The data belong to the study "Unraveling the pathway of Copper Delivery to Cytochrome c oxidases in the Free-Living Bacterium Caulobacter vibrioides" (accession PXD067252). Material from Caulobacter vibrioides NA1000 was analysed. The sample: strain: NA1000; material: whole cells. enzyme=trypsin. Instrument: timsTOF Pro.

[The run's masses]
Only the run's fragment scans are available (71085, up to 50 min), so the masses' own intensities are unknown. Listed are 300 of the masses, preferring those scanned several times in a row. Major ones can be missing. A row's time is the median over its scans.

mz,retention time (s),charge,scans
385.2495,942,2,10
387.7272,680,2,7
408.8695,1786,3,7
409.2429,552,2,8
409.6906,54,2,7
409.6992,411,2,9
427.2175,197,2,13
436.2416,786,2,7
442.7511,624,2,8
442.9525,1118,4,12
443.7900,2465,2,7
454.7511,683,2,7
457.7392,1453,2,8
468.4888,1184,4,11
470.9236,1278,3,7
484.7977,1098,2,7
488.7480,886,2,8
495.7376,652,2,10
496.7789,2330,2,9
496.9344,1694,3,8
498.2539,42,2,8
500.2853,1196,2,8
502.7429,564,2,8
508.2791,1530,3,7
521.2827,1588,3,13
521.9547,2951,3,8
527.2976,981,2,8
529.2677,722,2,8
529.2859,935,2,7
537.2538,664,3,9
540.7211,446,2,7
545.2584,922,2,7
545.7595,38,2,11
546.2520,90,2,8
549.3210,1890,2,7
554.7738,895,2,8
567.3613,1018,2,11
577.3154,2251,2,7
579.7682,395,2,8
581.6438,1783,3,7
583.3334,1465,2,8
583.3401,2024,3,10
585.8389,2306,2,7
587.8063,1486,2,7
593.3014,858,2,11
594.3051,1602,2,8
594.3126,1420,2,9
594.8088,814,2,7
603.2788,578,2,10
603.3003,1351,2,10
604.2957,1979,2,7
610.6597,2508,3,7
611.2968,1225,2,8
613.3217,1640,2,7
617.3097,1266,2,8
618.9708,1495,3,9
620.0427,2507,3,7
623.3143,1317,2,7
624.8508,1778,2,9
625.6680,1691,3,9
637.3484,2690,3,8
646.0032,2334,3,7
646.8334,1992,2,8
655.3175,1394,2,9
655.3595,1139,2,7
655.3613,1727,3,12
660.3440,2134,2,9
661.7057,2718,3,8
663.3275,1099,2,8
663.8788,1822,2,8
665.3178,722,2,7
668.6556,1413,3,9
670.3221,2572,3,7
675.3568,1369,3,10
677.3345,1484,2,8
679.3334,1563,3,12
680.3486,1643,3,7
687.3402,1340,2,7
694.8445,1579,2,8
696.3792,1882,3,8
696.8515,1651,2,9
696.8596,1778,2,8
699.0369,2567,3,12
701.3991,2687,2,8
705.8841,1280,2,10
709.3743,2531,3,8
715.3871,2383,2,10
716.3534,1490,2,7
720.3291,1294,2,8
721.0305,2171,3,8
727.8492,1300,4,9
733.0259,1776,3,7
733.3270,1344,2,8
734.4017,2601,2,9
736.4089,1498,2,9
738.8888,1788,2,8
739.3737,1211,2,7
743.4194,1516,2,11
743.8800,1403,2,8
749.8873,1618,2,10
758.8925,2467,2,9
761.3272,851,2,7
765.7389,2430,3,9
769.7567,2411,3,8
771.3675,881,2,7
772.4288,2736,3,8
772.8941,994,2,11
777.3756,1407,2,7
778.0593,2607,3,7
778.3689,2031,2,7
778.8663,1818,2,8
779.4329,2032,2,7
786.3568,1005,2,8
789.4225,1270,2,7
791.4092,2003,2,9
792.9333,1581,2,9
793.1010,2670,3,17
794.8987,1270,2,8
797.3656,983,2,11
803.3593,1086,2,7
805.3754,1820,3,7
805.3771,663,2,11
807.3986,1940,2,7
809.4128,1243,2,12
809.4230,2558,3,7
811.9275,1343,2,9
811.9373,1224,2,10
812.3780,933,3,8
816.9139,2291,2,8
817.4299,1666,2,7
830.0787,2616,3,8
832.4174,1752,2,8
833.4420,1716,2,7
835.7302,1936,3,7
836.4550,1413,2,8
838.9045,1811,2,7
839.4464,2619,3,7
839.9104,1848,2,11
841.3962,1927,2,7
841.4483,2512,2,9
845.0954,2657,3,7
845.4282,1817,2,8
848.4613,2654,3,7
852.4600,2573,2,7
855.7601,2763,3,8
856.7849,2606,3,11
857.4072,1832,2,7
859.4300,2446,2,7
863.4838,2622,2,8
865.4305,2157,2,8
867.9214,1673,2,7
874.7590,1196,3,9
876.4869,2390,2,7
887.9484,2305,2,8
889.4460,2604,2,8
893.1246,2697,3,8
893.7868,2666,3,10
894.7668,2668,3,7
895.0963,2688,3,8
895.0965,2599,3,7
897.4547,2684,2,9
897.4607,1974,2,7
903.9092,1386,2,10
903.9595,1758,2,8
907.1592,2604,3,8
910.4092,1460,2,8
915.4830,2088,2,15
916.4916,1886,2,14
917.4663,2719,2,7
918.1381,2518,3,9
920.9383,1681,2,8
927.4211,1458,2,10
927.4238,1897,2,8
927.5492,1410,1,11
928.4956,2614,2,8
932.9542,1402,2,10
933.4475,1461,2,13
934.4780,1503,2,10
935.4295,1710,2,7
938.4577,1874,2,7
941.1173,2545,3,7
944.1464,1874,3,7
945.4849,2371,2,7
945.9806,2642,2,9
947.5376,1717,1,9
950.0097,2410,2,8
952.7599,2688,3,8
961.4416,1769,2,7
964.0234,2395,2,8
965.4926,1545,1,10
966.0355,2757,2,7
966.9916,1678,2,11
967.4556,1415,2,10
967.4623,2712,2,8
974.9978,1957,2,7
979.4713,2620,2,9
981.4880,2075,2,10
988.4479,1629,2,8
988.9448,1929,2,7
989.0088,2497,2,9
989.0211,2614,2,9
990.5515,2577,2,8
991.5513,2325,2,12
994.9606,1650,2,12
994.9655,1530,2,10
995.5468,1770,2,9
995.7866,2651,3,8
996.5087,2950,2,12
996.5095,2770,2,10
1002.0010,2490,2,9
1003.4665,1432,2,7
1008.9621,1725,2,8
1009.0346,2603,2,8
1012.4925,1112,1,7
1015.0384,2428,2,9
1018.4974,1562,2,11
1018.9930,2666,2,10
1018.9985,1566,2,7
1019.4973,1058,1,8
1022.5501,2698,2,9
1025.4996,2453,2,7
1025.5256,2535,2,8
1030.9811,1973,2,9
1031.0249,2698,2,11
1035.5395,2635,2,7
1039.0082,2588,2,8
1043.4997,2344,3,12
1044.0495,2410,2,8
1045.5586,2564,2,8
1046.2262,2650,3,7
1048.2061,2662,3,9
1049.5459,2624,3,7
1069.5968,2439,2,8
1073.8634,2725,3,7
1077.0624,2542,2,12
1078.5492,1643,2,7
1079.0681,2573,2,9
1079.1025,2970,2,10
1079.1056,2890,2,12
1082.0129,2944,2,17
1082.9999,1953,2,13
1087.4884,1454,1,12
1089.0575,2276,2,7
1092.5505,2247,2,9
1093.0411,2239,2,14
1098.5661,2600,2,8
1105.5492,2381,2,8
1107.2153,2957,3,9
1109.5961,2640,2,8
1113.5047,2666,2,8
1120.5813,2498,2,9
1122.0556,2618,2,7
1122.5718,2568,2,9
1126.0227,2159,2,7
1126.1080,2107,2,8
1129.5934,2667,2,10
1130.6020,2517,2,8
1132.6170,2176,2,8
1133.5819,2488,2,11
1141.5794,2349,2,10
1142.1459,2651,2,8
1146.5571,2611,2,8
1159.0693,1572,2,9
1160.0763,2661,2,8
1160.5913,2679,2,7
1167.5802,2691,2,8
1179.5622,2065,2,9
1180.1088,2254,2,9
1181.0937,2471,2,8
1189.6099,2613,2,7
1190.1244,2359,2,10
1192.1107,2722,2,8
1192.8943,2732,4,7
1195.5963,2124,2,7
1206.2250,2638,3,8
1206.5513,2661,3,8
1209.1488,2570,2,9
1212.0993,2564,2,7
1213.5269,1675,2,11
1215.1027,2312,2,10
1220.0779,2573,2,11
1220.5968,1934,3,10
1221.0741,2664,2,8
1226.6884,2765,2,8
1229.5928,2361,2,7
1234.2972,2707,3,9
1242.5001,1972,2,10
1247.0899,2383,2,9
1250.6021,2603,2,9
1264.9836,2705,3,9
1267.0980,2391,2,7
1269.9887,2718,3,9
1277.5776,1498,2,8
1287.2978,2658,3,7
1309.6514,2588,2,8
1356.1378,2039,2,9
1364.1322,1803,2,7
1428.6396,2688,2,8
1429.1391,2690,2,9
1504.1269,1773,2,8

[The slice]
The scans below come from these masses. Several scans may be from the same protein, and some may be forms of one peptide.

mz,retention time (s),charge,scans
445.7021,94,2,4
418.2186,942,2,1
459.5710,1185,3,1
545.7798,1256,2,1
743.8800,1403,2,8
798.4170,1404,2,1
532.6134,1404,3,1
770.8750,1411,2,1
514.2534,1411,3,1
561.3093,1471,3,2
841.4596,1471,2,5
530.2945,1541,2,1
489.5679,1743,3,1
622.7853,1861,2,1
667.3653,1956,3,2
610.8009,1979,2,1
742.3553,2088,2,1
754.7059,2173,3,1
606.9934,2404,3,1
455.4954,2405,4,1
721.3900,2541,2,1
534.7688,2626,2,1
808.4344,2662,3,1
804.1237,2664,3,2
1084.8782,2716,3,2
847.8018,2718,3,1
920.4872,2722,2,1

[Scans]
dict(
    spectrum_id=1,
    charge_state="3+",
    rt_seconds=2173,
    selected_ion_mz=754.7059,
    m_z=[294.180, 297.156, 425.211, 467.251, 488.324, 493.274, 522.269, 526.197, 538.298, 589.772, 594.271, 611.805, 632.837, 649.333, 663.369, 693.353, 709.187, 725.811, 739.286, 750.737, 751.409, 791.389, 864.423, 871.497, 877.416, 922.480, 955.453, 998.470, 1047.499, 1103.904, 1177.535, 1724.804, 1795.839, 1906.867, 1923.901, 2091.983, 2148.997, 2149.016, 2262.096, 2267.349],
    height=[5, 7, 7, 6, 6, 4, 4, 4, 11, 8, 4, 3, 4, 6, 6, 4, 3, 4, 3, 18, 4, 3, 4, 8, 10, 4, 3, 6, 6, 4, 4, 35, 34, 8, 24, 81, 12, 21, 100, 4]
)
Top candidate: IGPAQAGVIDYHYGC[Carbamidomethyl]GDSLIR
Match confidence: 90%
Protein: Holdfast glycosyl transferase family 2 protein HfsL (hfsL, A0A0H3C8V6)
Fragment matches: 488.32 [y4] | 877.42 [y8] | 1177.54 [y10 +HY] | 1724.80 [y15] | 1795.84 [y16 +A] | 1923.90 [y17 +Q] | 2091.98 [y19 +PA] | 2149.02 [y20 +G] | 538.30 [b6] | 611.81 [b12++] | 693.35 [b13++ +Y] | 1906.87 [y17-NH3] | 2262.10 [precursor] | 297.16 [int. PAQ] | 425.21 [int. PAQAG]

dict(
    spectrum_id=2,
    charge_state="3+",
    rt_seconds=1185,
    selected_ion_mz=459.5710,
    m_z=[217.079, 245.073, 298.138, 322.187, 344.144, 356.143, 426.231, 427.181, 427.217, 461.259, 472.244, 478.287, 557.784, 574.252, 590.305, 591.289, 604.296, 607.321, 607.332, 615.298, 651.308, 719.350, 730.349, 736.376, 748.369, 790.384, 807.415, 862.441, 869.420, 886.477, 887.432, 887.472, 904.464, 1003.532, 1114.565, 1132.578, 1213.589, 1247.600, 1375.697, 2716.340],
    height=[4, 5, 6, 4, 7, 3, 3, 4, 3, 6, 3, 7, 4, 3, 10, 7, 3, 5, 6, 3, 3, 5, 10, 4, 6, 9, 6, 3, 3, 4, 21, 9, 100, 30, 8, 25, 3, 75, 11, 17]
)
Top candidate: KDEVPAEEFRR selected as M+1
Match confidence: 90%
Protein: Isoleucine--tRNA ligase (ileS, Q9AAA5)
Fragment matches: 478.29 [y3 +FRR] | 607.33 [y4 +E] | 736.38 [y5 +E] | 807.42 [y6 +A] | 904.46 [y7 +P] | 1003.53 [y8 +V] | 1132.58 [y9 +E] | 1247.60 [y10 +D] | 472.24 [b4] | 461.26 [y3-NH3] | 590.31 [y4-NH3] | 719.35 [y5-NH3] | 790.38 [y6-NH3] | 887.43 [y7-NH3] | 1114.57 [y9-H2O] | 557.78 [y9-H2O++] | 615.30 [y10-H2O++] | 356.14 [b3-NH3] | 1375.70 [precursor] | 298.14 [int. PAE] | 344.14 [int. DEV] | 427.18 [int. PAEE] | 574.25 [int. PAEEF] | 730.35 [int. PAEEFR]

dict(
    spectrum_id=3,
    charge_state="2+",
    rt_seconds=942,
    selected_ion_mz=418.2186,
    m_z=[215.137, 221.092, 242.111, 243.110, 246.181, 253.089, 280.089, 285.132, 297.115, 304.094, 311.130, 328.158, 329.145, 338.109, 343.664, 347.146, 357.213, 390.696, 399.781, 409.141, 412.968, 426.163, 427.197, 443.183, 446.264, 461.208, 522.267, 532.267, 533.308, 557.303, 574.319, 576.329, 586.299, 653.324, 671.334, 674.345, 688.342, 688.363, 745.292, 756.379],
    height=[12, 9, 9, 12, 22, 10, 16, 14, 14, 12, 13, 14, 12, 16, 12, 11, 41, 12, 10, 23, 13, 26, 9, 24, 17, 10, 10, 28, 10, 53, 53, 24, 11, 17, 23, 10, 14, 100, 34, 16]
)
Top candidate: FNQAEVK
Match confidence: 99%
Protein: Arylsulfatase family protein (CCNA_01230, A0A0H3C7G1)
Fragment matches: 246.18 [y2 +VK] | 446.26 [y4 +AE] | 574.32 [y5 +Q] | 688.36 [y6 +N] | 357.21 [y3-H2O] | 671.33 [y6-NH3] | 329.15 [int. QAE]

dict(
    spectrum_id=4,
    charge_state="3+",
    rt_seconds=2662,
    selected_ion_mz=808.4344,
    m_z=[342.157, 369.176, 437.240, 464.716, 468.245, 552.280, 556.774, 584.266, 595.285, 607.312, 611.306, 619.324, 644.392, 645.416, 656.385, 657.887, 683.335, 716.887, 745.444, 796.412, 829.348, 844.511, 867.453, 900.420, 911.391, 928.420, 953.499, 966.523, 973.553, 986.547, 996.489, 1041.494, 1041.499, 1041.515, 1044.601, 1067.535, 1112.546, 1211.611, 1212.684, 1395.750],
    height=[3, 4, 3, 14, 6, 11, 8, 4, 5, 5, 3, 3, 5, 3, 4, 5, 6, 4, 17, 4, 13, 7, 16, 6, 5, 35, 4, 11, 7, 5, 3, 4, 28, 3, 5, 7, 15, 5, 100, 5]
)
Top candidate: NMPKDENVLAVPAAEVTIAEALK
Match confidence: 90%
Protein: Arylsulfatase family protein (CCNA_01230, A0A0H3C7G1)
Fragment matches: 644.39 [y6] | 745.44 [y7 +T] | 844.51 [y8 +V] | 973.55 [y9 +E] | 1044.60 [y10 +A] | 1212.68 [y12 +PA] | 656.39 [y13++ +V] | 829.35 [b7] | 928.42 [b8 +V] | 464.72 [b8++] | 1041.50 [b9 +L] | 1112.55 [b10 +A] | 556.77 [b10++] | 1211.61 [b11 +V] | 911.39 [b8-NH3] | 900.42 [a8] | 369.18 [int. PAAE] | 468.25 [int. PAAEV] | 584.27 [int. PKDEN] | 683.34 [int. PKDENV]

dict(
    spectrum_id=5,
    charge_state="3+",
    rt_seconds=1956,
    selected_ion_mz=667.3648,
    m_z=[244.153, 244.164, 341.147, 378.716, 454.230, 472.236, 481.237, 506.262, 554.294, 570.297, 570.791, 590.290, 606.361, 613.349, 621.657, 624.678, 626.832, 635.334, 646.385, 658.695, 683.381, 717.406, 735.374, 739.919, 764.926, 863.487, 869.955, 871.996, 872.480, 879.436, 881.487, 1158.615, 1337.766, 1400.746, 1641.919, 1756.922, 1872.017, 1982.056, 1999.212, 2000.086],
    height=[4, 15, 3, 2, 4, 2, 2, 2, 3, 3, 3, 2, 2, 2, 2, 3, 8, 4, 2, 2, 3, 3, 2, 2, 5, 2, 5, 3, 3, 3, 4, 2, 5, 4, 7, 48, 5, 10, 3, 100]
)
Top candidate: GAETLKRPNGDLLIYDPK
Match confidence: 99%
Protein: Pyocin large subunit family protein (CCNA_03826, A0A0H3CE66)
Fragment matches: 244.16 [y2 +PK] | 635.33 [y5 +IYD] | 1400.75 [y12] | 764.93 [y13++ +K] | 872.00 [y15++ +TL] | 1872.02 [y16 +E] | 624.68 [y16+++] | 472.24 [b5] | 378.72 [b7++ +KR] | 570.30 [b11++] | 626.83 [b12++ +L] | 683.38 [b13++ +L] | 739.92 [b14++ +I] | 1641.92 [b15 +Y] | 1756.92 [b16 +D] | 863.49 [y15-NH3++] | 341.15 [b4-H2O] | 454.23 [b5-H2O] | 869.96 [b16-H2O++] | 2000.09 [precursor]

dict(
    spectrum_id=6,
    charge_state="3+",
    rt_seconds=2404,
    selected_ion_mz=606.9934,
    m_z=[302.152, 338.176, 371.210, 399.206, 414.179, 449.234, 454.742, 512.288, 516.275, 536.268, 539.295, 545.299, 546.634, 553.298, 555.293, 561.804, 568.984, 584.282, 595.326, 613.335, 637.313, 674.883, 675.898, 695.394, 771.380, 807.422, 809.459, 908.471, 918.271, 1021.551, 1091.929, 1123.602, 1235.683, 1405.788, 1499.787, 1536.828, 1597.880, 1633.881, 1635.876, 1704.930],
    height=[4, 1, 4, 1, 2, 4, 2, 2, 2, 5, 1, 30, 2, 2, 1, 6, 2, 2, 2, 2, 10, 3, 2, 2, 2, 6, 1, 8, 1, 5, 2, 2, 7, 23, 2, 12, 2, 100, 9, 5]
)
Top candidate: GGAPMGLLTLTGLTSHHR
Match confidence: 99%
Protein: Acetyltransferase (CCNA_01531, A0A0H3C9M8)
Fragment matches: 449.23 [y3 +HHR] | 536.27 [y4 +S] | 637.31 [y5 +T] | 807.42 [y7 +GL] | 908.47 [y8 +T] | 454.74 [y8++] | 1021.55 [y9 +L] | 561.80 [y10++ +T] | 1235.68 [y11 +L] | 674.88 [y12++ +L] | 1405.79 [y13 +G] | 1536.83 [y14 +M] | 1633.88 [y15 +P] | 545.30 [y15+++] | 1704.93 [y16 +A] | 414.18 [b5] | 584.28 [b7 +GL] | 302.15 [int. MGL] | 399.21 [int. PMGL] | 512.29 [int. PMGLL] | 613.34 [int. PMGLLT]

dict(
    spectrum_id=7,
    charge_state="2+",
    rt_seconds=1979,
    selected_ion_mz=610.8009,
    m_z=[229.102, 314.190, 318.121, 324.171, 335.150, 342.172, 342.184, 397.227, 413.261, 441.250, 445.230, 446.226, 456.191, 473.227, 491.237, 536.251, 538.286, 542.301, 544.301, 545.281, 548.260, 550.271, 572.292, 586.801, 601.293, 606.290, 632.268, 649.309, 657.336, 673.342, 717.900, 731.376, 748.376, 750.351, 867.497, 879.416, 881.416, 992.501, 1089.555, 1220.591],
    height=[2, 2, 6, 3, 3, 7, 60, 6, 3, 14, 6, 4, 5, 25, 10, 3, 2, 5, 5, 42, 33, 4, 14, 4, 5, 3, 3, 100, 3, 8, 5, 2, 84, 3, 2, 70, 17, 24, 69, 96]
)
Top candidate: MPIMVTGGVC[Carbamidomethyl]R
Match confidence: 99%
Protein: NADH-dependent flavin oxidoreductase (CCNA_03179, A0A0H3CAY7)
Fragment matches: 335.15 [y2 +C[Carbamidomethyl]R] | 491.24 [y4 +GV] | 548.26 [y5 +G] | 649.31 [y6 +T] | 748.38 [y7 +V] | 879.42 [y8 +M] | 992.50 [y9 +I] | 1089.56 [y10 +P] | 545.28 [y10++] | 229.10 [b2 +MP] | 342.18 [b3 +I] | 473.23 [b4 +M] | 572.29 [b5 +V] | 673.34 [b6 +T] | 318.12 [y2-NH3] | 324.17 [b3-H2O] | 314.19 [a3] | 445.23 [a4] | 544.30 [a5] | 1220.59 [precursor] | 441.25 [int. PIMV] | 542.30 [int. PIMVT]

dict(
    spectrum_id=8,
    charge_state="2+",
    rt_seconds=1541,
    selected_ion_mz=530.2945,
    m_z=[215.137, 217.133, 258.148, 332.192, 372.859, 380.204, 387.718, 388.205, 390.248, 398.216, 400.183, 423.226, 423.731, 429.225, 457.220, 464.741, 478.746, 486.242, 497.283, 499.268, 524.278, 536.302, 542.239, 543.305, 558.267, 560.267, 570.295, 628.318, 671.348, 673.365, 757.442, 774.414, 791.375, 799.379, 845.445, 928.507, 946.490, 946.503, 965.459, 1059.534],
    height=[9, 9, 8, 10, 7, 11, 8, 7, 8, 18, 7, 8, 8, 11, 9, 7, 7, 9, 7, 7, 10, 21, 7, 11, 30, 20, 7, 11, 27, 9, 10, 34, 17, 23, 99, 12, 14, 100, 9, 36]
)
Top candidate: ITATHFLEK
Match confidence: 99%
Protein: Glutathione synthetase (gshB, Q9ABS9)
Fragment matches: 536.30 [y4] | 673.37 [y5 +H] | 774.41 [y6 +T] | 845.45 [y7 +A] | 423.23 [y7++] | 946.50 [y8 +T] | 215.14 [b2 +IT] | 524.28 [b5 +ATH] | 671.35 [b6 +F] | 258.15 [y2-H2O] | 464.74 [y8-H2O++] | 398.22 [int. HFL] | 457.22 [int. ATHF] | 423.73 [y7++ isotope]

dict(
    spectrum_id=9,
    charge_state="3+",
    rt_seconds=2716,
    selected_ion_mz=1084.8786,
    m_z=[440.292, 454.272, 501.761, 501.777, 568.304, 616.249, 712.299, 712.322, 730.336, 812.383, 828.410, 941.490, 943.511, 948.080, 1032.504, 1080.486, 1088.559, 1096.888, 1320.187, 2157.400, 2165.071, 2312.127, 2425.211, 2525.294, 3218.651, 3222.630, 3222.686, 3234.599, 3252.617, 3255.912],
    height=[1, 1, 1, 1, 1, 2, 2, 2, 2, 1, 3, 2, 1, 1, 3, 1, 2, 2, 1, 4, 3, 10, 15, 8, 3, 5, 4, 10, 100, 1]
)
Top candidate: GLDDNTLVIFTSDNGGANYIGLPDINKPYR
Match confidence: 60%
Could also be: something else [40%]
Protein: Arylsulfatase family protein (CCNA_01230, A0A0H3C7G1), if the peptide is right
Fragment matches: 501.78 [y8++] | 1032.50 [y19++] | 2165.07 [y20 +T] | 2312.13 [y21 +F] | 2425.21 [y22 +I] | 616.25 [b6] | 828.41 [b8 +LV] | 941.49 [b9 +I] | 1088.56 [b10 +F] | 712.32 [b7-NH3] | 3252.62 [precursor] | 568.30 [int. PDINK]

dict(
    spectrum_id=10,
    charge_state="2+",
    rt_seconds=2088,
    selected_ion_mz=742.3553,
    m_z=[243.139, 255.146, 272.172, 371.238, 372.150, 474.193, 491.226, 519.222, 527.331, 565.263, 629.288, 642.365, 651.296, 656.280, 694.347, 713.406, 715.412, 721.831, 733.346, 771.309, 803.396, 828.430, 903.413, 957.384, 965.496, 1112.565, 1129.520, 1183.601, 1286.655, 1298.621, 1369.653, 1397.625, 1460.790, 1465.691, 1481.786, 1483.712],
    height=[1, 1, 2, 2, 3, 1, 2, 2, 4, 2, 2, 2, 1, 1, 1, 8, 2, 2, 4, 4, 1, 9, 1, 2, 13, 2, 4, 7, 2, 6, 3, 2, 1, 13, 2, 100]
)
Top candidate: NADAFHDWGVVPR
Match confidence: 99%
Protein: Lactate 2-monooxygenase (CCNA_01462, A0A0H3C9F1)
Fragment matches: 272.17 [y2 +PR] | 371.24 [y3 +V] | 527.33 [y5 +GV] | 713.41 [y6 +W] | 828.43 [y7 +D] | 965.50 [y8 +H] | 1112.57 [y9 +F] | 1183.60 [y10 +A] | 1298.62 [y11 +D] | 1369.65 [y12 +A] | 372.15 [b4] | 519.22 [b5 +F] | 656.28 [b6 +H] | 771.31 [b7 +D] | 957.38 [b8 +W] | 255.15 [y2-NH3] | 491.23 [a5] | 733.35 [precursor-H2O++] | 1483.71 [precursor]

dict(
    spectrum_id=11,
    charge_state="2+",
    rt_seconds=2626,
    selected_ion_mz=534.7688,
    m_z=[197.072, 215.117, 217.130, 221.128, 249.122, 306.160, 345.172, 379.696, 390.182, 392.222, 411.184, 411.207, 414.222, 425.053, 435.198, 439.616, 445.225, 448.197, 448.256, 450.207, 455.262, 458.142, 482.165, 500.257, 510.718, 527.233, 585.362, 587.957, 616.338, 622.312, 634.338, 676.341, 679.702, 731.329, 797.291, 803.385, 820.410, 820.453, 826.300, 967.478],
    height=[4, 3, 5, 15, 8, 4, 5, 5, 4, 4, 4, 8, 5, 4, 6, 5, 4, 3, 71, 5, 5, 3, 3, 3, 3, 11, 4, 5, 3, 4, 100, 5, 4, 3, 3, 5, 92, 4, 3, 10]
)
Top candidate: TFWWGPFK
Match confidence: 99%
Protein: Holdfast glycosyl transferase family 2 protein HfsL (hfsL, A0A0H3C8V6)
Fragment matches: 448.26 [y4] | 634.34 [y5 +W] | 820.41 [y6 +W] | 967.48 [y7 +F] | 249.12 [b2 +TF] | 435.20 [b3 +W] | 803.39 [y6-NH3] | 221.13 [a2]

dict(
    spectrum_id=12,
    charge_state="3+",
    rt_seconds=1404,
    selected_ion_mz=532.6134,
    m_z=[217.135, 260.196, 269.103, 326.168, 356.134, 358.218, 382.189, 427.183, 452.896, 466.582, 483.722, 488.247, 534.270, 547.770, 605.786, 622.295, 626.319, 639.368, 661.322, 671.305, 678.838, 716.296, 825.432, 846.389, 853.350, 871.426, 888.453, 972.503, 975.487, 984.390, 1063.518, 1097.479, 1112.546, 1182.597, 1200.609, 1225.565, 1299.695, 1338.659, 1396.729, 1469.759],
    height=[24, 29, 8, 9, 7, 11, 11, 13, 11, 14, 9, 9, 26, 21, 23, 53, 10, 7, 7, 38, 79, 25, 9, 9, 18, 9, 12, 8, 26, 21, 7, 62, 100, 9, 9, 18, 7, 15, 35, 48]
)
Top candidate: AQPVEVFADKGAHAR
Match confidence: 90%
Protein: Glutathione synthetase (gshB, Q9ABS9)
Fragment matches: 639.37 [y6] | 825.43 [y8 +AD] | 972.50 [y9 +F] | 1200.61 [y11 +EV] | 1396.73 [y13 +PV] | 1182.60 [y11-H2O]

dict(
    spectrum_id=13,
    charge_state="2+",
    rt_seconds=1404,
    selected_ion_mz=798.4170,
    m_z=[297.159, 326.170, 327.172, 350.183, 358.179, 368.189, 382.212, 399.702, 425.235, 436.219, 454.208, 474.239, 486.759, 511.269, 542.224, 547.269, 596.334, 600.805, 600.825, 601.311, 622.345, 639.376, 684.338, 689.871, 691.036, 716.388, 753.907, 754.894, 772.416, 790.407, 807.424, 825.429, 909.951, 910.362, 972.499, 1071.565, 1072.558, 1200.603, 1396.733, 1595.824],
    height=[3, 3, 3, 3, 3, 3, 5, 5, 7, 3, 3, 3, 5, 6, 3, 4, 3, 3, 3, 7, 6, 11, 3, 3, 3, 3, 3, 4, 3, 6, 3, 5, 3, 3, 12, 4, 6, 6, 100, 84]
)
Same neutral mass as scan 12, at another charge and at about the same time. Recurring here: scan 12's y6, y8, y9, y11 and y13.
Top candidate: AQPVEVFADKGAHAR
Match confidence: 99%
Protein: Glutathione synthetase (gshB, Q9ABS9)
Fragment matches: 511.27 [y5] | 639.38 [y6 +K] | 825.43 [y8 +AD] | 972.50 [y9 +F] | 486.76 [y9++] | 1071.57 [y10 +V] | 1200.60 [y11 +E] | 600.81 [y11++] | 1396.73 [y13 +PV] | 297.16 [b3 +AQP] | 622.35 [y6-NH3] | 807.42 [y8-H2O] | 689.87 [y13-H2O++] | 753.91 [y14-H2O++] | 1595.82 [precursor] | 326.17 [int. PVE] | 425.24 [int. PVEV]

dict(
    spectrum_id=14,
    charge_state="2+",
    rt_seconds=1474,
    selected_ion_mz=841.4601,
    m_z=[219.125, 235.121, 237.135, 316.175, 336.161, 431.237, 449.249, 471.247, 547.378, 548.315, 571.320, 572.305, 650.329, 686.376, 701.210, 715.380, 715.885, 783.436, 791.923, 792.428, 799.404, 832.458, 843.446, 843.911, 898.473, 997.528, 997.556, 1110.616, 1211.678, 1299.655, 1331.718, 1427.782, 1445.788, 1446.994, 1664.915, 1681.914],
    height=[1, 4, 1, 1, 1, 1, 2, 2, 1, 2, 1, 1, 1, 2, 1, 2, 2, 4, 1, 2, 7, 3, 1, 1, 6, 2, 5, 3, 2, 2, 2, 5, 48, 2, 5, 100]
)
Top candidate: VHPHTLVVNNPAEVR
Match confidence: 99%
Protein: Glutathione synthetase (gshB, Q9ABS9)
Fragment matches: 571.32 [y5] | 799.40 [y7 +NN] | 898.47 [y8 +V] | 1110.62 [y10 +LV] | 1211.68 [y11 +T] | 1445.79 [y13 +PH] | 791.92 [y14++ +H] | 237.14 [b2 +VH] | 471.25 [b4 +PH] | 997.56 [b9] | 1331.72 [y12-NH3] | 1427.78 [y13-H2O] | 219.13 [b2-H2O] | 316.18 [b3-H2O] | 832.46 [precursor-H2O++] | 1681.91 [precursor] | 449.25 [int. PHTL]

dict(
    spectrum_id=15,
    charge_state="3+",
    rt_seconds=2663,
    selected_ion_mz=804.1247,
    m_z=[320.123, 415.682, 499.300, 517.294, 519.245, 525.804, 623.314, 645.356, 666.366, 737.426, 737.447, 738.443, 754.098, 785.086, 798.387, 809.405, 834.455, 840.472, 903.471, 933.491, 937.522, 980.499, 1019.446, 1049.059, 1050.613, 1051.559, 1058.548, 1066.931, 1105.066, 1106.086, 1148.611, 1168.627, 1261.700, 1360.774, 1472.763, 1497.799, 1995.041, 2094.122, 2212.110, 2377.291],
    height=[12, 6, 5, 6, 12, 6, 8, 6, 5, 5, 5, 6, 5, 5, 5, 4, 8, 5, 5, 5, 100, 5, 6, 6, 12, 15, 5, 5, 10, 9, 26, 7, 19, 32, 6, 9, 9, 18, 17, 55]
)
Top candidate: LTAAHEPLFAPLVLPNGAVLPNR
Match confidence: 90%
Protein: NADH-dependent flavin oxidoreductase (CCNA_03179, A0A0H3CAY7)
Fragment matches: 499.30 [y4] | 840.47 [y8] | 937.52 [y9 +P] | 1050.61 [y10 +L] | 525.80 [y10++] | 623.31 [b6] | 1051.56 [b10] | 1148.61 [b11 +P] | 1261.70 [b12 +L] | 1360.77 [b13 +V] | 737.43 [b14++ +L] | 517.29 [y10-NH3++] | 834.46 [b16-NH3++]

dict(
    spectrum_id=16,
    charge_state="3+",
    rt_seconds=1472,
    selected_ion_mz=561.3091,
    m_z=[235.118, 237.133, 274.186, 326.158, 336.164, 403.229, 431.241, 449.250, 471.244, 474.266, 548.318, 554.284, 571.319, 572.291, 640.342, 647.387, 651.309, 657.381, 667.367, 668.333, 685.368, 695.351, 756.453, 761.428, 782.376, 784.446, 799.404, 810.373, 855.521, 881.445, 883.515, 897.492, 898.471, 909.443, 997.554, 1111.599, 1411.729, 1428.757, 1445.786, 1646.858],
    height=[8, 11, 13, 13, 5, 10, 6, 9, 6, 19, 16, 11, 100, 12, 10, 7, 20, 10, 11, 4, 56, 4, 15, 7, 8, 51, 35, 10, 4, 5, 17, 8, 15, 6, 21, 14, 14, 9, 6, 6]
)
Same neutral mass as scan 14, in a different charge state and at about the same time. The peaks in common include scan 14's b2, b4, b9, y5, y7, y8 and y13.
Top candidate: VHPHTLVVNNPAEVR
Match confidence: 99%
Protein: Glutathione synthetase (gshB, Q9ABS9)
Fragment matches: 274.19 [y2 +VR] | 403.23 [y3 +E] | 474.27 [y4 +A] | 571.32 [y5 +P] | 799.40 [y7 +NN] | 898.47 [y8 +V] | 1445.79 [y13] | 237.13 [b2 +VH] | 471.24 [b4 +PH] | 572.29 [b5 +T] | 685.37 [b6 +L] | 784.45 [b7 +V] | 883.52 [b8 +V] | 997.55 [b9 +N] | 1111.60 [b10 +N] | 640.34 [b12++ +PA] | 668.33 [y6-NH3] | 782.38 [y7-NH3] | 881.45 [y8-NH3] | 1428.76 [y13-NH3] | 554.28 [b5-H2O] | 667.37 [b6-H2O] | 657.38 [a6] | 756.45 [a7] | 855.52 [a8] | 235.12 [int. HP] | 336.16 [int. PHT] | 449.25 [int. PHTL] | 548.32 [int. PHTLV] | 647.39 [int. PHTLVV]

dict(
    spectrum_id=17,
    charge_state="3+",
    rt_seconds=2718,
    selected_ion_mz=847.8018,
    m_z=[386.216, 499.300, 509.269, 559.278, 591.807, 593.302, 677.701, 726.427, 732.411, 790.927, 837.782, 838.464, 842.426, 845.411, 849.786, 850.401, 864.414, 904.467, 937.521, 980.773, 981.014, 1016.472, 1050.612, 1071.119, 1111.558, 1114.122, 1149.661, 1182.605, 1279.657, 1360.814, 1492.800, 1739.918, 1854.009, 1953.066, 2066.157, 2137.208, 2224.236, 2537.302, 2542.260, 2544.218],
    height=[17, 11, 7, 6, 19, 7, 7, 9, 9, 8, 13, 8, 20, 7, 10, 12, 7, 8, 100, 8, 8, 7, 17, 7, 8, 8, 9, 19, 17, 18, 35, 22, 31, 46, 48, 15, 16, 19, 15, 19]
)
Compared with scan 15, this peptide measures about 131.03 Da heavier. The peaks in common include that scan's y4, y9 and y10. Shifted by that mass: that scan's b10 to 1182.61 (b11 here), b11 to 1279.66 (b12 here).
Top candidate: MLTAAHEPLFAPLVLPNGAVLPNR
Match confidence: 90%
Protein: NADH-dependent flavin oxidoreductase (CCNA_03179, A0A0H3CAY7)
Fragment matches: 386.22 [y3 +PNR] | 499.30 [y4 +L] | 726.43 [y7 +GAV] | 937.52 [y9 +PN] | 1050.61 [y10 +L] | 1149.66 [y11 +V] | 1111.56 [b10] | 1182.61 [b11 +A] | 591.81 [b11++] | 1279.66 [b12 +P]

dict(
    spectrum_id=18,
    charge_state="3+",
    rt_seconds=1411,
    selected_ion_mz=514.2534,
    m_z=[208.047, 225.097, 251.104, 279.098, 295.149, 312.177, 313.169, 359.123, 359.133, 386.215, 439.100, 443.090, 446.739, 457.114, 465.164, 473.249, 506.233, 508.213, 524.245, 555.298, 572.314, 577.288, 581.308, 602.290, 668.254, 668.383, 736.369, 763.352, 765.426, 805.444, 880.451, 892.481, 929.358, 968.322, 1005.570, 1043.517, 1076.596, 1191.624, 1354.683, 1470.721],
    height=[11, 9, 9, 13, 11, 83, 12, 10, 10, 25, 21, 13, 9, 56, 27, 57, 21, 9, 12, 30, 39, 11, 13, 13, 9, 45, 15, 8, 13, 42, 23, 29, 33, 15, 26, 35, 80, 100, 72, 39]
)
Top candidate: ADYDALSHIKDHR
Match confidence: 99%
Protein: Arylsulfatase family protein (CCNA_01230, A0A0H3C7G1)
Fragment matches: 312.18 [y2 +HR] | 555.30 [y4 +KD] | 668.38 [y5 +I] | 805.44 [y6 +H] | 892.48 [y7 +S] | 446.74 [y7++] | 1005.57 [y8 +L] | 1076.60 [y9 +A] | 1191.62 [y10 +D] | 1354.68 [y11 +Y] | 465.16 [b4] | 295.15 [y2-NH3] | 225.10 [int. SH] | 251.10 [int. DY-CO] | 279.10 [int. DY]

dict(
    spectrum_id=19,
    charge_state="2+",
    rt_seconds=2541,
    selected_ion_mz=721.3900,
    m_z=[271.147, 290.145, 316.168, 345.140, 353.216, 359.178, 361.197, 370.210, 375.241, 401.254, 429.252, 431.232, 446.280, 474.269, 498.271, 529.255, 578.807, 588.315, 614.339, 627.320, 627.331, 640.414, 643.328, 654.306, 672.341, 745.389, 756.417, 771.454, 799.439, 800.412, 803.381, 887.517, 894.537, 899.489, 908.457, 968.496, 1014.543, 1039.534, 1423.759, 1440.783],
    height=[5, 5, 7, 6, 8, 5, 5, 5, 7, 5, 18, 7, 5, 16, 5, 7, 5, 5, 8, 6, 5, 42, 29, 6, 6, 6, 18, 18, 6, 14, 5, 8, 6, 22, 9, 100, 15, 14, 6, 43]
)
Top candidate: ALAFAPDLPNAWR
Match confidence: 90%
Protein: NADH-dependent flavin oxidoreductase (CCNA_03179, A0A0H3CAY7)
Fragment matches: 361.20 [y2 +WR] | 643.33 [y5 +PNA] | 756.42 [y6 +L] | 968.50 [y8 +PD] | 1039.53 [y9 +A] | 474.27 [b5] | 799.44 [b8 +PDL] | 529.26 [y4-NH3] | 446.28 [a5]
Further peaks fit a co-eluting peptide: LAMLNEMPGVLVR, 2+, precursor 721.90. Ions: 316.17 [b3] | 429.25 [b4] | 640.41 [y6] | 672.34 [b6] | 771.45 [y7] | 803.38 [b7] | 1014.54 [y9]

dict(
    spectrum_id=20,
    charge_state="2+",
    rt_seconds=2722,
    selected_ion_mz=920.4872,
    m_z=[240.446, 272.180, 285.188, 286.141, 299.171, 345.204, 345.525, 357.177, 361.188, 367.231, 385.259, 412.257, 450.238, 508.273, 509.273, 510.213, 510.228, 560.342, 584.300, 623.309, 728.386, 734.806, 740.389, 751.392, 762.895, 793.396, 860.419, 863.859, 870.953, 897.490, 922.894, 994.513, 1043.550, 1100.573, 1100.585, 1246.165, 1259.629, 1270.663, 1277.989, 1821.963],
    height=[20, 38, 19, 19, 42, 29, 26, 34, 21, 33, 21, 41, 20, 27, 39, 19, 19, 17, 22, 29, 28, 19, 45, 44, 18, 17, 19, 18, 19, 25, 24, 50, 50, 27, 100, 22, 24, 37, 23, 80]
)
Top candidate: VGAALGDGVGFFQLYTPK
Match confidence: 90%
Protein: Lactate 2-monooxygenase (CCNA_01462, A0A0H3C9F1)
Fragment matches: 508.27 [y4] | 1043.55 [y8] | 1100.57 [y9 +G] | 870.95 [y17++] | 299.17 [b4] | 412.26 [b5 +L] | 584.30 [b7 +GD] | 740.39 [b9 +GV] | 762.90 [y14-NH3++] | 623.31 [b8-H2O] | 357.18 [int. ALGD] | 361.19 [int. GVGF]

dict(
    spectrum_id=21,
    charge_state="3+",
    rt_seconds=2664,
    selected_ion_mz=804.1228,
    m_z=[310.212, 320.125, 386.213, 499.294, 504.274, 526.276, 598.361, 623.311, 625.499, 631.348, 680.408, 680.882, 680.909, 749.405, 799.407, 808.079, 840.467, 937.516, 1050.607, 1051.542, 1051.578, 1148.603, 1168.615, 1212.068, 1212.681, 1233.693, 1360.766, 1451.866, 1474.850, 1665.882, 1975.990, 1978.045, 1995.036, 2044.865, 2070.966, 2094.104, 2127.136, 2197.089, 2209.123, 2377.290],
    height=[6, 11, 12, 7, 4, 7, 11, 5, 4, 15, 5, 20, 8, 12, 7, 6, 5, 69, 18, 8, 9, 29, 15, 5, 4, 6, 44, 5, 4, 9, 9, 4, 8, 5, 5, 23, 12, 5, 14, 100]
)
Same precursor as scan 15 and at about the same time. The peaks in common include scan 15's b6, b10, b11, b13, y4, y8, y9 and y10.
Top candidate: LTAAHEPLFAPLVLPNGAVLPNR
Match confidence: 90%
Protein: NADH-dependent flavin oxidoreductase (CCNA_03179, A0A0H3CAY7)
Fragment matches: 386.21 [y3 +PNR] | 499.29 [y4 +L] | 598.36 [y5 +V] | 840.47 [y8 +NGA] | 937.52 [y9 +P] | 1050.61 [y10 +L] | 680.41 [y13++ +PLV] | 623.31 [b6] | 1051.54 [b10] | 526.28 [b10++] | 1148.60 [b11 +P] | 631.35 [b12++ +L] | 1360.77 [b13 +V] | 680.88 [b13++] | 310.21 [int. PLV] | 680.91 [y13++ isotope]

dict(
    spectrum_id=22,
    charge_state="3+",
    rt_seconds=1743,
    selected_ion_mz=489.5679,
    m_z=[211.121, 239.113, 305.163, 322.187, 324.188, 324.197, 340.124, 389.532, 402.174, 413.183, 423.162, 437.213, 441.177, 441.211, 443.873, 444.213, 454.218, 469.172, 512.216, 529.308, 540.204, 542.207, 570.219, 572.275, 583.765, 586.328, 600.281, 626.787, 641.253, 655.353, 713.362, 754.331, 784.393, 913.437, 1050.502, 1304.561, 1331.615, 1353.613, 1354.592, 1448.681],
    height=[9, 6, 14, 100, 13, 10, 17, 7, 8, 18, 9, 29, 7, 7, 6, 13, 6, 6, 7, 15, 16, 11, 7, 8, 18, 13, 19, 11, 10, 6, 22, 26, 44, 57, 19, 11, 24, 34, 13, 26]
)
Top candidate: ITSDHEAIYDFR
Match confidence: 99%
Protein: Glutathione synthetase (gshB, Q9ABS9)
Fragment matches: 322.19 [y2 +FR] | 437.21 [y3 +D] | 600.28 [y4 +Y] | 713.36 [y5 +I] | 784.39 [y6 +A] | 913.44 [y7 +E] | 1050.50 [y8 +H] | 626.79 [y10++ +SD] | 1353.61 [y11 +T] | 754.33 [b7] | 305.16 [y2-NH3] | 340.12 [int. SDH]

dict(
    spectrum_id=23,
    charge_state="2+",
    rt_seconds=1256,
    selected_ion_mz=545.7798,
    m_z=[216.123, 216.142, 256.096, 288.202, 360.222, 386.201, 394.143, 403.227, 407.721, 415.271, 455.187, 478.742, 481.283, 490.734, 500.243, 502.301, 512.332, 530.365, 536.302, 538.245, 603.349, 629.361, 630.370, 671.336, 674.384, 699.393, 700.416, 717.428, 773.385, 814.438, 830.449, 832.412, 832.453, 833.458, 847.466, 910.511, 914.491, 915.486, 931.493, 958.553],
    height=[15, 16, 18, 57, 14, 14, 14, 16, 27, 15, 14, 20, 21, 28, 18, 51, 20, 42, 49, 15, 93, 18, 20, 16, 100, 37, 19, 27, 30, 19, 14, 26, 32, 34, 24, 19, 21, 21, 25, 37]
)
Top candidate: no reliable match

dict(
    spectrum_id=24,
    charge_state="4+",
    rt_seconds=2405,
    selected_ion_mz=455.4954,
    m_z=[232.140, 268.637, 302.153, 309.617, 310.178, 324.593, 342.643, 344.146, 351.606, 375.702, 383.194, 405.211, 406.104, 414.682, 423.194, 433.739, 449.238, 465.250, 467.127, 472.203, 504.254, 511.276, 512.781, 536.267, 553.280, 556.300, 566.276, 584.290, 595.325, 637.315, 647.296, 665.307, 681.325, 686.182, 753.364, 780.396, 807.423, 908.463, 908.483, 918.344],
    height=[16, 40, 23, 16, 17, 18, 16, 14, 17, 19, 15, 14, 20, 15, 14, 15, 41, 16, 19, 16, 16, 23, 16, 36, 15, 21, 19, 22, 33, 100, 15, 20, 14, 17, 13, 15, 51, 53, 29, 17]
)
Same neutral mass as scan 6, at another charge and at about the same time. Shared peaks include that scan's b7, y3, y4, y5, y7 and y8.
Top candidate: GGAPMGLLTLTGLTSHHR
Match confidence: 90%
Protein: Acetyltransferase (CCNA_01531, A0A0H3C9M8)
Fragment matches: 449.24 [y3 +HHR] | 536.27 [y4 +S] | 268.64 [y4++] | 637.32 [y5 +T] | 375.70 [y6++ +L] | 807.42 [y7 +G] | 908.46 [y8 +T] | 511.28 [y9++ +L] | 584.29 [b7] | 566.28 [b7-H2O] | 780.40 [b9-H2O] | 302.15 [int. MGL]

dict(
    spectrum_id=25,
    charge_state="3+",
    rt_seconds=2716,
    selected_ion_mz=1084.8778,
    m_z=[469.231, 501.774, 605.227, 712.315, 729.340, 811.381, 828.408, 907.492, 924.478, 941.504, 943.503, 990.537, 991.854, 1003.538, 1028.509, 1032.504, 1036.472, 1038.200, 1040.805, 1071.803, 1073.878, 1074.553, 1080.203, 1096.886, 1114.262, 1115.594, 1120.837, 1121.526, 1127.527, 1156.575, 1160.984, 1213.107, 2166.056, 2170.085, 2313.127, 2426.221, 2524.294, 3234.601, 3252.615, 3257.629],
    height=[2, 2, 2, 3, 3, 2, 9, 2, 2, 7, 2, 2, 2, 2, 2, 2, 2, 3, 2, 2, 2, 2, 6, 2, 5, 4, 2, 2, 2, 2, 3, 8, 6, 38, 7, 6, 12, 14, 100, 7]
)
Top candidate: GLDDNTLVIFTSDNGGANYIGLPDINKPYR
Match confidence: 60%
Could also be: something else [40%]
Protein: Arylsulfatase family protein (CCNA_01230, A0A0H3C7G1), if the peptide is right
Fragment matches: 501.77 [y8++] | 1032.50 [y19++] | 1156.58 [y21++ +FT] | 1213.11 [y22++ +I] | 2524.29 [y23 +V] | 729.34 [b7] | 828.41 [b8 +V] | 941.50 [b9 +I] | 712.32 [b7-NH3] | 811.38 [b8-NH3] | 924.48 [b9-NH3] | 3252.62 [precursor]

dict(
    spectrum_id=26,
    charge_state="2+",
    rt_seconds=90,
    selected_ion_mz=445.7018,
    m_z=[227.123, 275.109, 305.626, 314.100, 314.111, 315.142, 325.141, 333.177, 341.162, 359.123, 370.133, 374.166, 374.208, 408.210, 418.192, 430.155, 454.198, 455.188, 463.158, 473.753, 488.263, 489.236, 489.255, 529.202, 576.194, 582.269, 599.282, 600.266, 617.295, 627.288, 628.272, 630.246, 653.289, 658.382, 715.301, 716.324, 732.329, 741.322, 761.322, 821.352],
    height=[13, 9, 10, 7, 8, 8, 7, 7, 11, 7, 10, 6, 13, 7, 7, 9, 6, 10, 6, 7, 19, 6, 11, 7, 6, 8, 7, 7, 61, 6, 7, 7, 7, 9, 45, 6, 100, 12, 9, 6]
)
Top candidate: SADENAQR
Match confidence: 99%
Protein: Pyocin large subunit family protein (CCNA_03826, A0A0H3CE66)
Fragment matches: 374.21 [y3 +AQR] | 488.26 [y4 +N] | 617.30 [y5 +E] | 732.33 [y6 +D] | 599.28 [y5-H2O] | 600.27 [y5-NH3] | 715.30 [y6-NH3] | 430.16 [int. ADEN]

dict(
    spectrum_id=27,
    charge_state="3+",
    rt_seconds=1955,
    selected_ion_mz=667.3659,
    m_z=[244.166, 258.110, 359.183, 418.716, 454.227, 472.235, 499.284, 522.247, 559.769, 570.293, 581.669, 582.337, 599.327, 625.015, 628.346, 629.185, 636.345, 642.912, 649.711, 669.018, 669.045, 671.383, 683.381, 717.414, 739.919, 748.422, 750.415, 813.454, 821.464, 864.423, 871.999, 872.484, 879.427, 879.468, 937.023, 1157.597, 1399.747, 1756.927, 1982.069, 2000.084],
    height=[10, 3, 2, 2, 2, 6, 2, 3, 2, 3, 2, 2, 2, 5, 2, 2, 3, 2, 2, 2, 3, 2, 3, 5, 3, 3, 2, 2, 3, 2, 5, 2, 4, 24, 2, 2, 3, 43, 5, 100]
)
The same precursor as scan 5 and at about the same time. The peaks in common include that scan's b5, b11++, b13++, b14++, b16, y2 and y15++.
Top candidate: GAETLKRPNGDLLIYDPK
Match confidence: 90%
Protein: Pyocin large subunit family protein (CCNA_03826, A0A0H3CE66)
Fragment matches: 244.17 [y2 +PK] | 522.25 [y4 +YD] | 748.42 [y6 +LI] | 872.00 [y15++] | 581.67 [y15+++] | 258.11 [b3 +GAE] | 472.24 [b5 +TL] | 570.29 [b11++] | 683.38 [b13++ +LL] | 739.92 [b14++ +I] | 821.46 [b15++ +Y] | 1756.93 [b16 +D] | 454.23 [b5-H2O] | 2000.08 [precursor]

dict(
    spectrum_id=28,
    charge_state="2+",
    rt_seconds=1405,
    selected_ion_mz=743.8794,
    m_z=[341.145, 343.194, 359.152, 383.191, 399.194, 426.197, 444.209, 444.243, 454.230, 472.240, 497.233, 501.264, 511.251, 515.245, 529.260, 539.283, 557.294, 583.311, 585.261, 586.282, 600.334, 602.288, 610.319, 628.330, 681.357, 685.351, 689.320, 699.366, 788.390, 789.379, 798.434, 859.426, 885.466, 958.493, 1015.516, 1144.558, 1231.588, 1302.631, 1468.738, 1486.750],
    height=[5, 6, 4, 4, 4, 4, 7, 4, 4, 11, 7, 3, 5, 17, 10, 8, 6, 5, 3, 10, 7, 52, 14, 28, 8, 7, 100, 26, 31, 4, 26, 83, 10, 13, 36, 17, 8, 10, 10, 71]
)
Top candidate: IAASEGVAVSPSGEGR
Match confidence: 99%
Protein: Pyocin large subunit family protein (CCNA_03826, A0A0H3CE66)
Fragment matches: 602.29 [y6] | 689.32 [y7 +S] | 788.39 [y8 +V] | 859.43 [y9 +A] | 958.49 [y10 +V] | 1015.52 [y11 +G] | 1144.56 [y12 +E] | 1231.59 [y13 +S] | 1302.63 [y14 +A] | 343.19 [b4] | 472.24 [b5 +E] | 529.26 [b6 +G] | 628.33 [b7 +V] | 699.37 [b8 +A] | 798.43 [b9 +V] | 885.47 [b10 +S] | 585.26 [y6-NH3] | 454.23 [b5-H2O] | 511.25 [b6-H2O] | 610.32 [b7-H2O] | 681.36 [b8-H2O] | 444.24 [a5] | 501.26 [a6] | 600.33 [a7] | 1486.75 [precursor]

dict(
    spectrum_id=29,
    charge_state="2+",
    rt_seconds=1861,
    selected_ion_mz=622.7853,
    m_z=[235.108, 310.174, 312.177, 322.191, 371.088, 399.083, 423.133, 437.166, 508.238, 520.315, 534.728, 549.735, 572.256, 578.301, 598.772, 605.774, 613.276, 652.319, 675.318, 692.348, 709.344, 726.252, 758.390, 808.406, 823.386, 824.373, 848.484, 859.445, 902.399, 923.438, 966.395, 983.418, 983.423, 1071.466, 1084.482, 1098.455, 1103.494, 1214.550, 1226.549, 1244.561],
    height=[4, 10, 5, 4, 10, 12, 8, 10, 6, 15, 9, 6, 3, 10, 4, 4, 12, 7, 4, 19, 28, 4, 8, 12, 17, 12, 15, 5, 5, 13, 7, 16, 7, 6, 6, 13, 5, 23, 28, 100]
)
Top candidate: TGYDVGYWQR
Match confidence: 99%
Protein: DUF998 domain-containing protein (CCNA_02934, A0A0H3CBV9)
Fragment matches: 652.32 [y4] | 709.34 [y5 +G] | 808.41 [y6 +V] | 923.44 [y7 +D] | 572.26 [y9++ +GY] | 437.17 [b4] | 1244.56 [precursor]
Further peaks fit a co-eluting peptide: DFC[Carbamidomethyl]MNQQFR, 2+, precursor 623.26. Ions: 423.13 [b3] | 578.30 [y4] | 692.35 [y5] | 823.39 [y6] | 983.42 [y7]

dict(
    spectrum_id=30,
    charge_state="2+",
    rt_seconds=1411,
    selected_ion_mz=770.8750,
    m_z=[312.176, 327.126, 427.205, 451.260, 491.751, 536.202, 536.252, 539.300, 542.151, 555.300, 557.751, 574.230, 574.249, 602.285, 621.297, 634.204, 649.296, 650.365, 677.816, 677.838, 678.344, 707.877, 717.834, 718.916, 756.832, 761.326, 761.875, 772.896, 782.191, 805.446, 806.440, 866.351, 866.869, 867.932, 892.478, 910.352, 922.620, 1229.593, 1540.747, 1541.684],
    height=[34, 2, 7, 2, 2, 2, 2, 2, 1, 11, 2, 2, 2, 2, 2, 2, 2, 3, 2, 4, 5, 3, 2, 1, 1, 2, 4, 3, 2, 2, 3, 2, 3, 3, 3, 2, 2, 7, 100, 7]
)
The same neutral mass as scan 18, in a different charge state and at about the same time. The peaks in common include scan 18's y2, y4, y6 and y7.
Top candidate: ADYDALSHIKDHR
Match confidence: 99%
Protein: Arylsulfatase family protein (CCNA_01230, A0A0H3C7G1)
Fragment matches: 312.18 [y2 +HR] | 427.21 [y3 +D] | 555.30 [y4 +K] | 805.45 [y6 +HI] | 892.48 [y7 +S] | 677.84 [y11++] | 536.20 [b5] | 649.30 [b6 +L] | 1229.59 [b11] | 650.37 [y5-H2O] | 761.88 [precursor-H2O++] | 1540.75 [precursor] | 678.34 [y11++ isotope]

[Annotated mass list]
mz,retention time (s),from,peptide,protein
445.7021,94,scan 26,SADENAQR,Pyocin large subunit family protein (A0A0H3CE66)
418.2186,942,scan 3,FNQAEVK,Arylsulfatase family protein (A0A0H3C7G1)
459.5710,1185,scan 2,KDEVPAEEFRR selected as M+1,ileS
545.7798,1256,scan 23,unknown,-
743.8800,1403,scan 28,IAASEGVAVSPSGEGR,Pyocin large subunit family protein (A0A0H3CE66)
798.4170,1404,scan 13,AQPVEVFADKGAHAR,gshB
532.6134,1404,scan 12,AQPVEVFADKGAHAR,gshB
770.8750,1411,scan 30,ADYDALSHIKDHR,Arylsulfatase family protein (A0A0H3C7G1)
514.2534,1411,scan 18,ADYDALSHIKDHR,Arylsulfatase family protein (A0A0H3C7G1)
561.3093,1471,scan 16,VHPHTLVVNNPAEVR,gshB
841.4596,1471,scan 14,VHPHTLVVNNPAEVR,gshB
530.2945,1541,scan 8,ITATHFLEK,gshB
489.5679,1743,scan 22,ITSDHEAIYDFR,gshB
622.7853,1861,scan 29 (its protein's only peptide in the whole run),TGYDVGYWQR,DUF998 domain-containing protein (A0A0H3CBV9) (rests on one peptide)
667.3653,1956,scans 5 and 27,GAETLKRPNGDLLIYDPK,Pyocin large subunit family protein (A0A0H3CE66)
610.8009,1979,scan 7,MPIMVTGGVC[Carbamidomethyl]R,NADH-dependent flavin oxidoreductase (A0A0H3CAY7)
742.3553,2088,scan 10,NADAFHDWGVVPR,Lactate 2-monooxygenase (A0A0H3C9F1)
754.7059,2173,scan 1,IGPAQAGVIDYHYGC[Carbamidomethyl]GDSLIR,hfsL
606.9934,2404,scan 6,GGAPMGLLTLTGLTSHHR,Acetyltransferase (A0A0H3C9M8)
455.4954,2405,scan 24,GGAPMGLLTLTGLTSHHR,Acetyltransferase (A0A0H3C9M8)
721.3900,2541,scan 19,ALAFAPDLPNAWR,NADH-dependent flavin oxidoreductase (A0A0H3CAY7)
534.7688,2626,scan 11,TFWWGPFK,hfsL
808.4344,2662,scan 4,NMPKDENVLAVPAAEVTIAEALK,Arylsulfatase family protein (A0A0H3C7G1)
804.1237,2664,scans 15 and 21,LTAAHEPLFAPLVLPNGAVLPNR,NADH-dependent flavin oxidoreductase (A0A0H3CAY7)
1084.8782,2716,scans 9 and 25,GLDDNTLVIFTSDNGGANYIGLPDINKPYR (uncertain),"Arylsulfatase family protein (A0A0H3C7G1), if the peptide is right"
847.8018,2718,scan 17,MLTAAHEPLFAPLVLPNGAVLPNR,NADH-dependent flavin oxidoreductase (A0A0H3CAY7)
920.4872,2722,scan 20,VGAALGDGVGFFQLYTPK,Lactate 2-monooxygenase (A0A0H3C9F1)

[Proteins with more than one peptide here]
- Scans 1 and 11: 2 peptides of Holdfast glycosyl transferase family 2 protein HfsL (hfsL, A0A0H3C8V6). These scans cover residues 144-164 and 291-298 of its 306 residues.
- Scans 3, 4, 18 and 30: 3 peptides of Arylsulfatase family protein (CCNA_01230, A0A0H3C7G1). These scans cover residues 159-188 and 310-322 of its 551 residues. Scans 9 and 25 may belong here too.
- Scans 5, 26, 27 and 28: 3 peptides of Pyocin large subunit family protein (CCNA_03826, A0A0H3CE66). These scans cover residues 39-54, 79-86 and 117-134 of its 184 residues.
- Scans 7, 15, 17, 19 and 21: 4 peptides of NADH-dependent flavin oxidoreductase (CCNA_03179, A0A0H3CAY7). These scans cover residues 1-24, 305-315 and 340-352 of its 425 residues.
- Scans 8, 12, 13, 14, 16 and 22: 4 peptides of Glutathione synthetase (gshB, Q9ABS9). These scans cover residues 55-69, 98-121 and 141-152 of its 317 residues.
- Scans 10 and 20: 2 peptides of Lactate 2-monooxygenase (CCNA_01462, A0A0H3C9F1). These scans cover residues 59-71 and 139-156 of its 391 residues.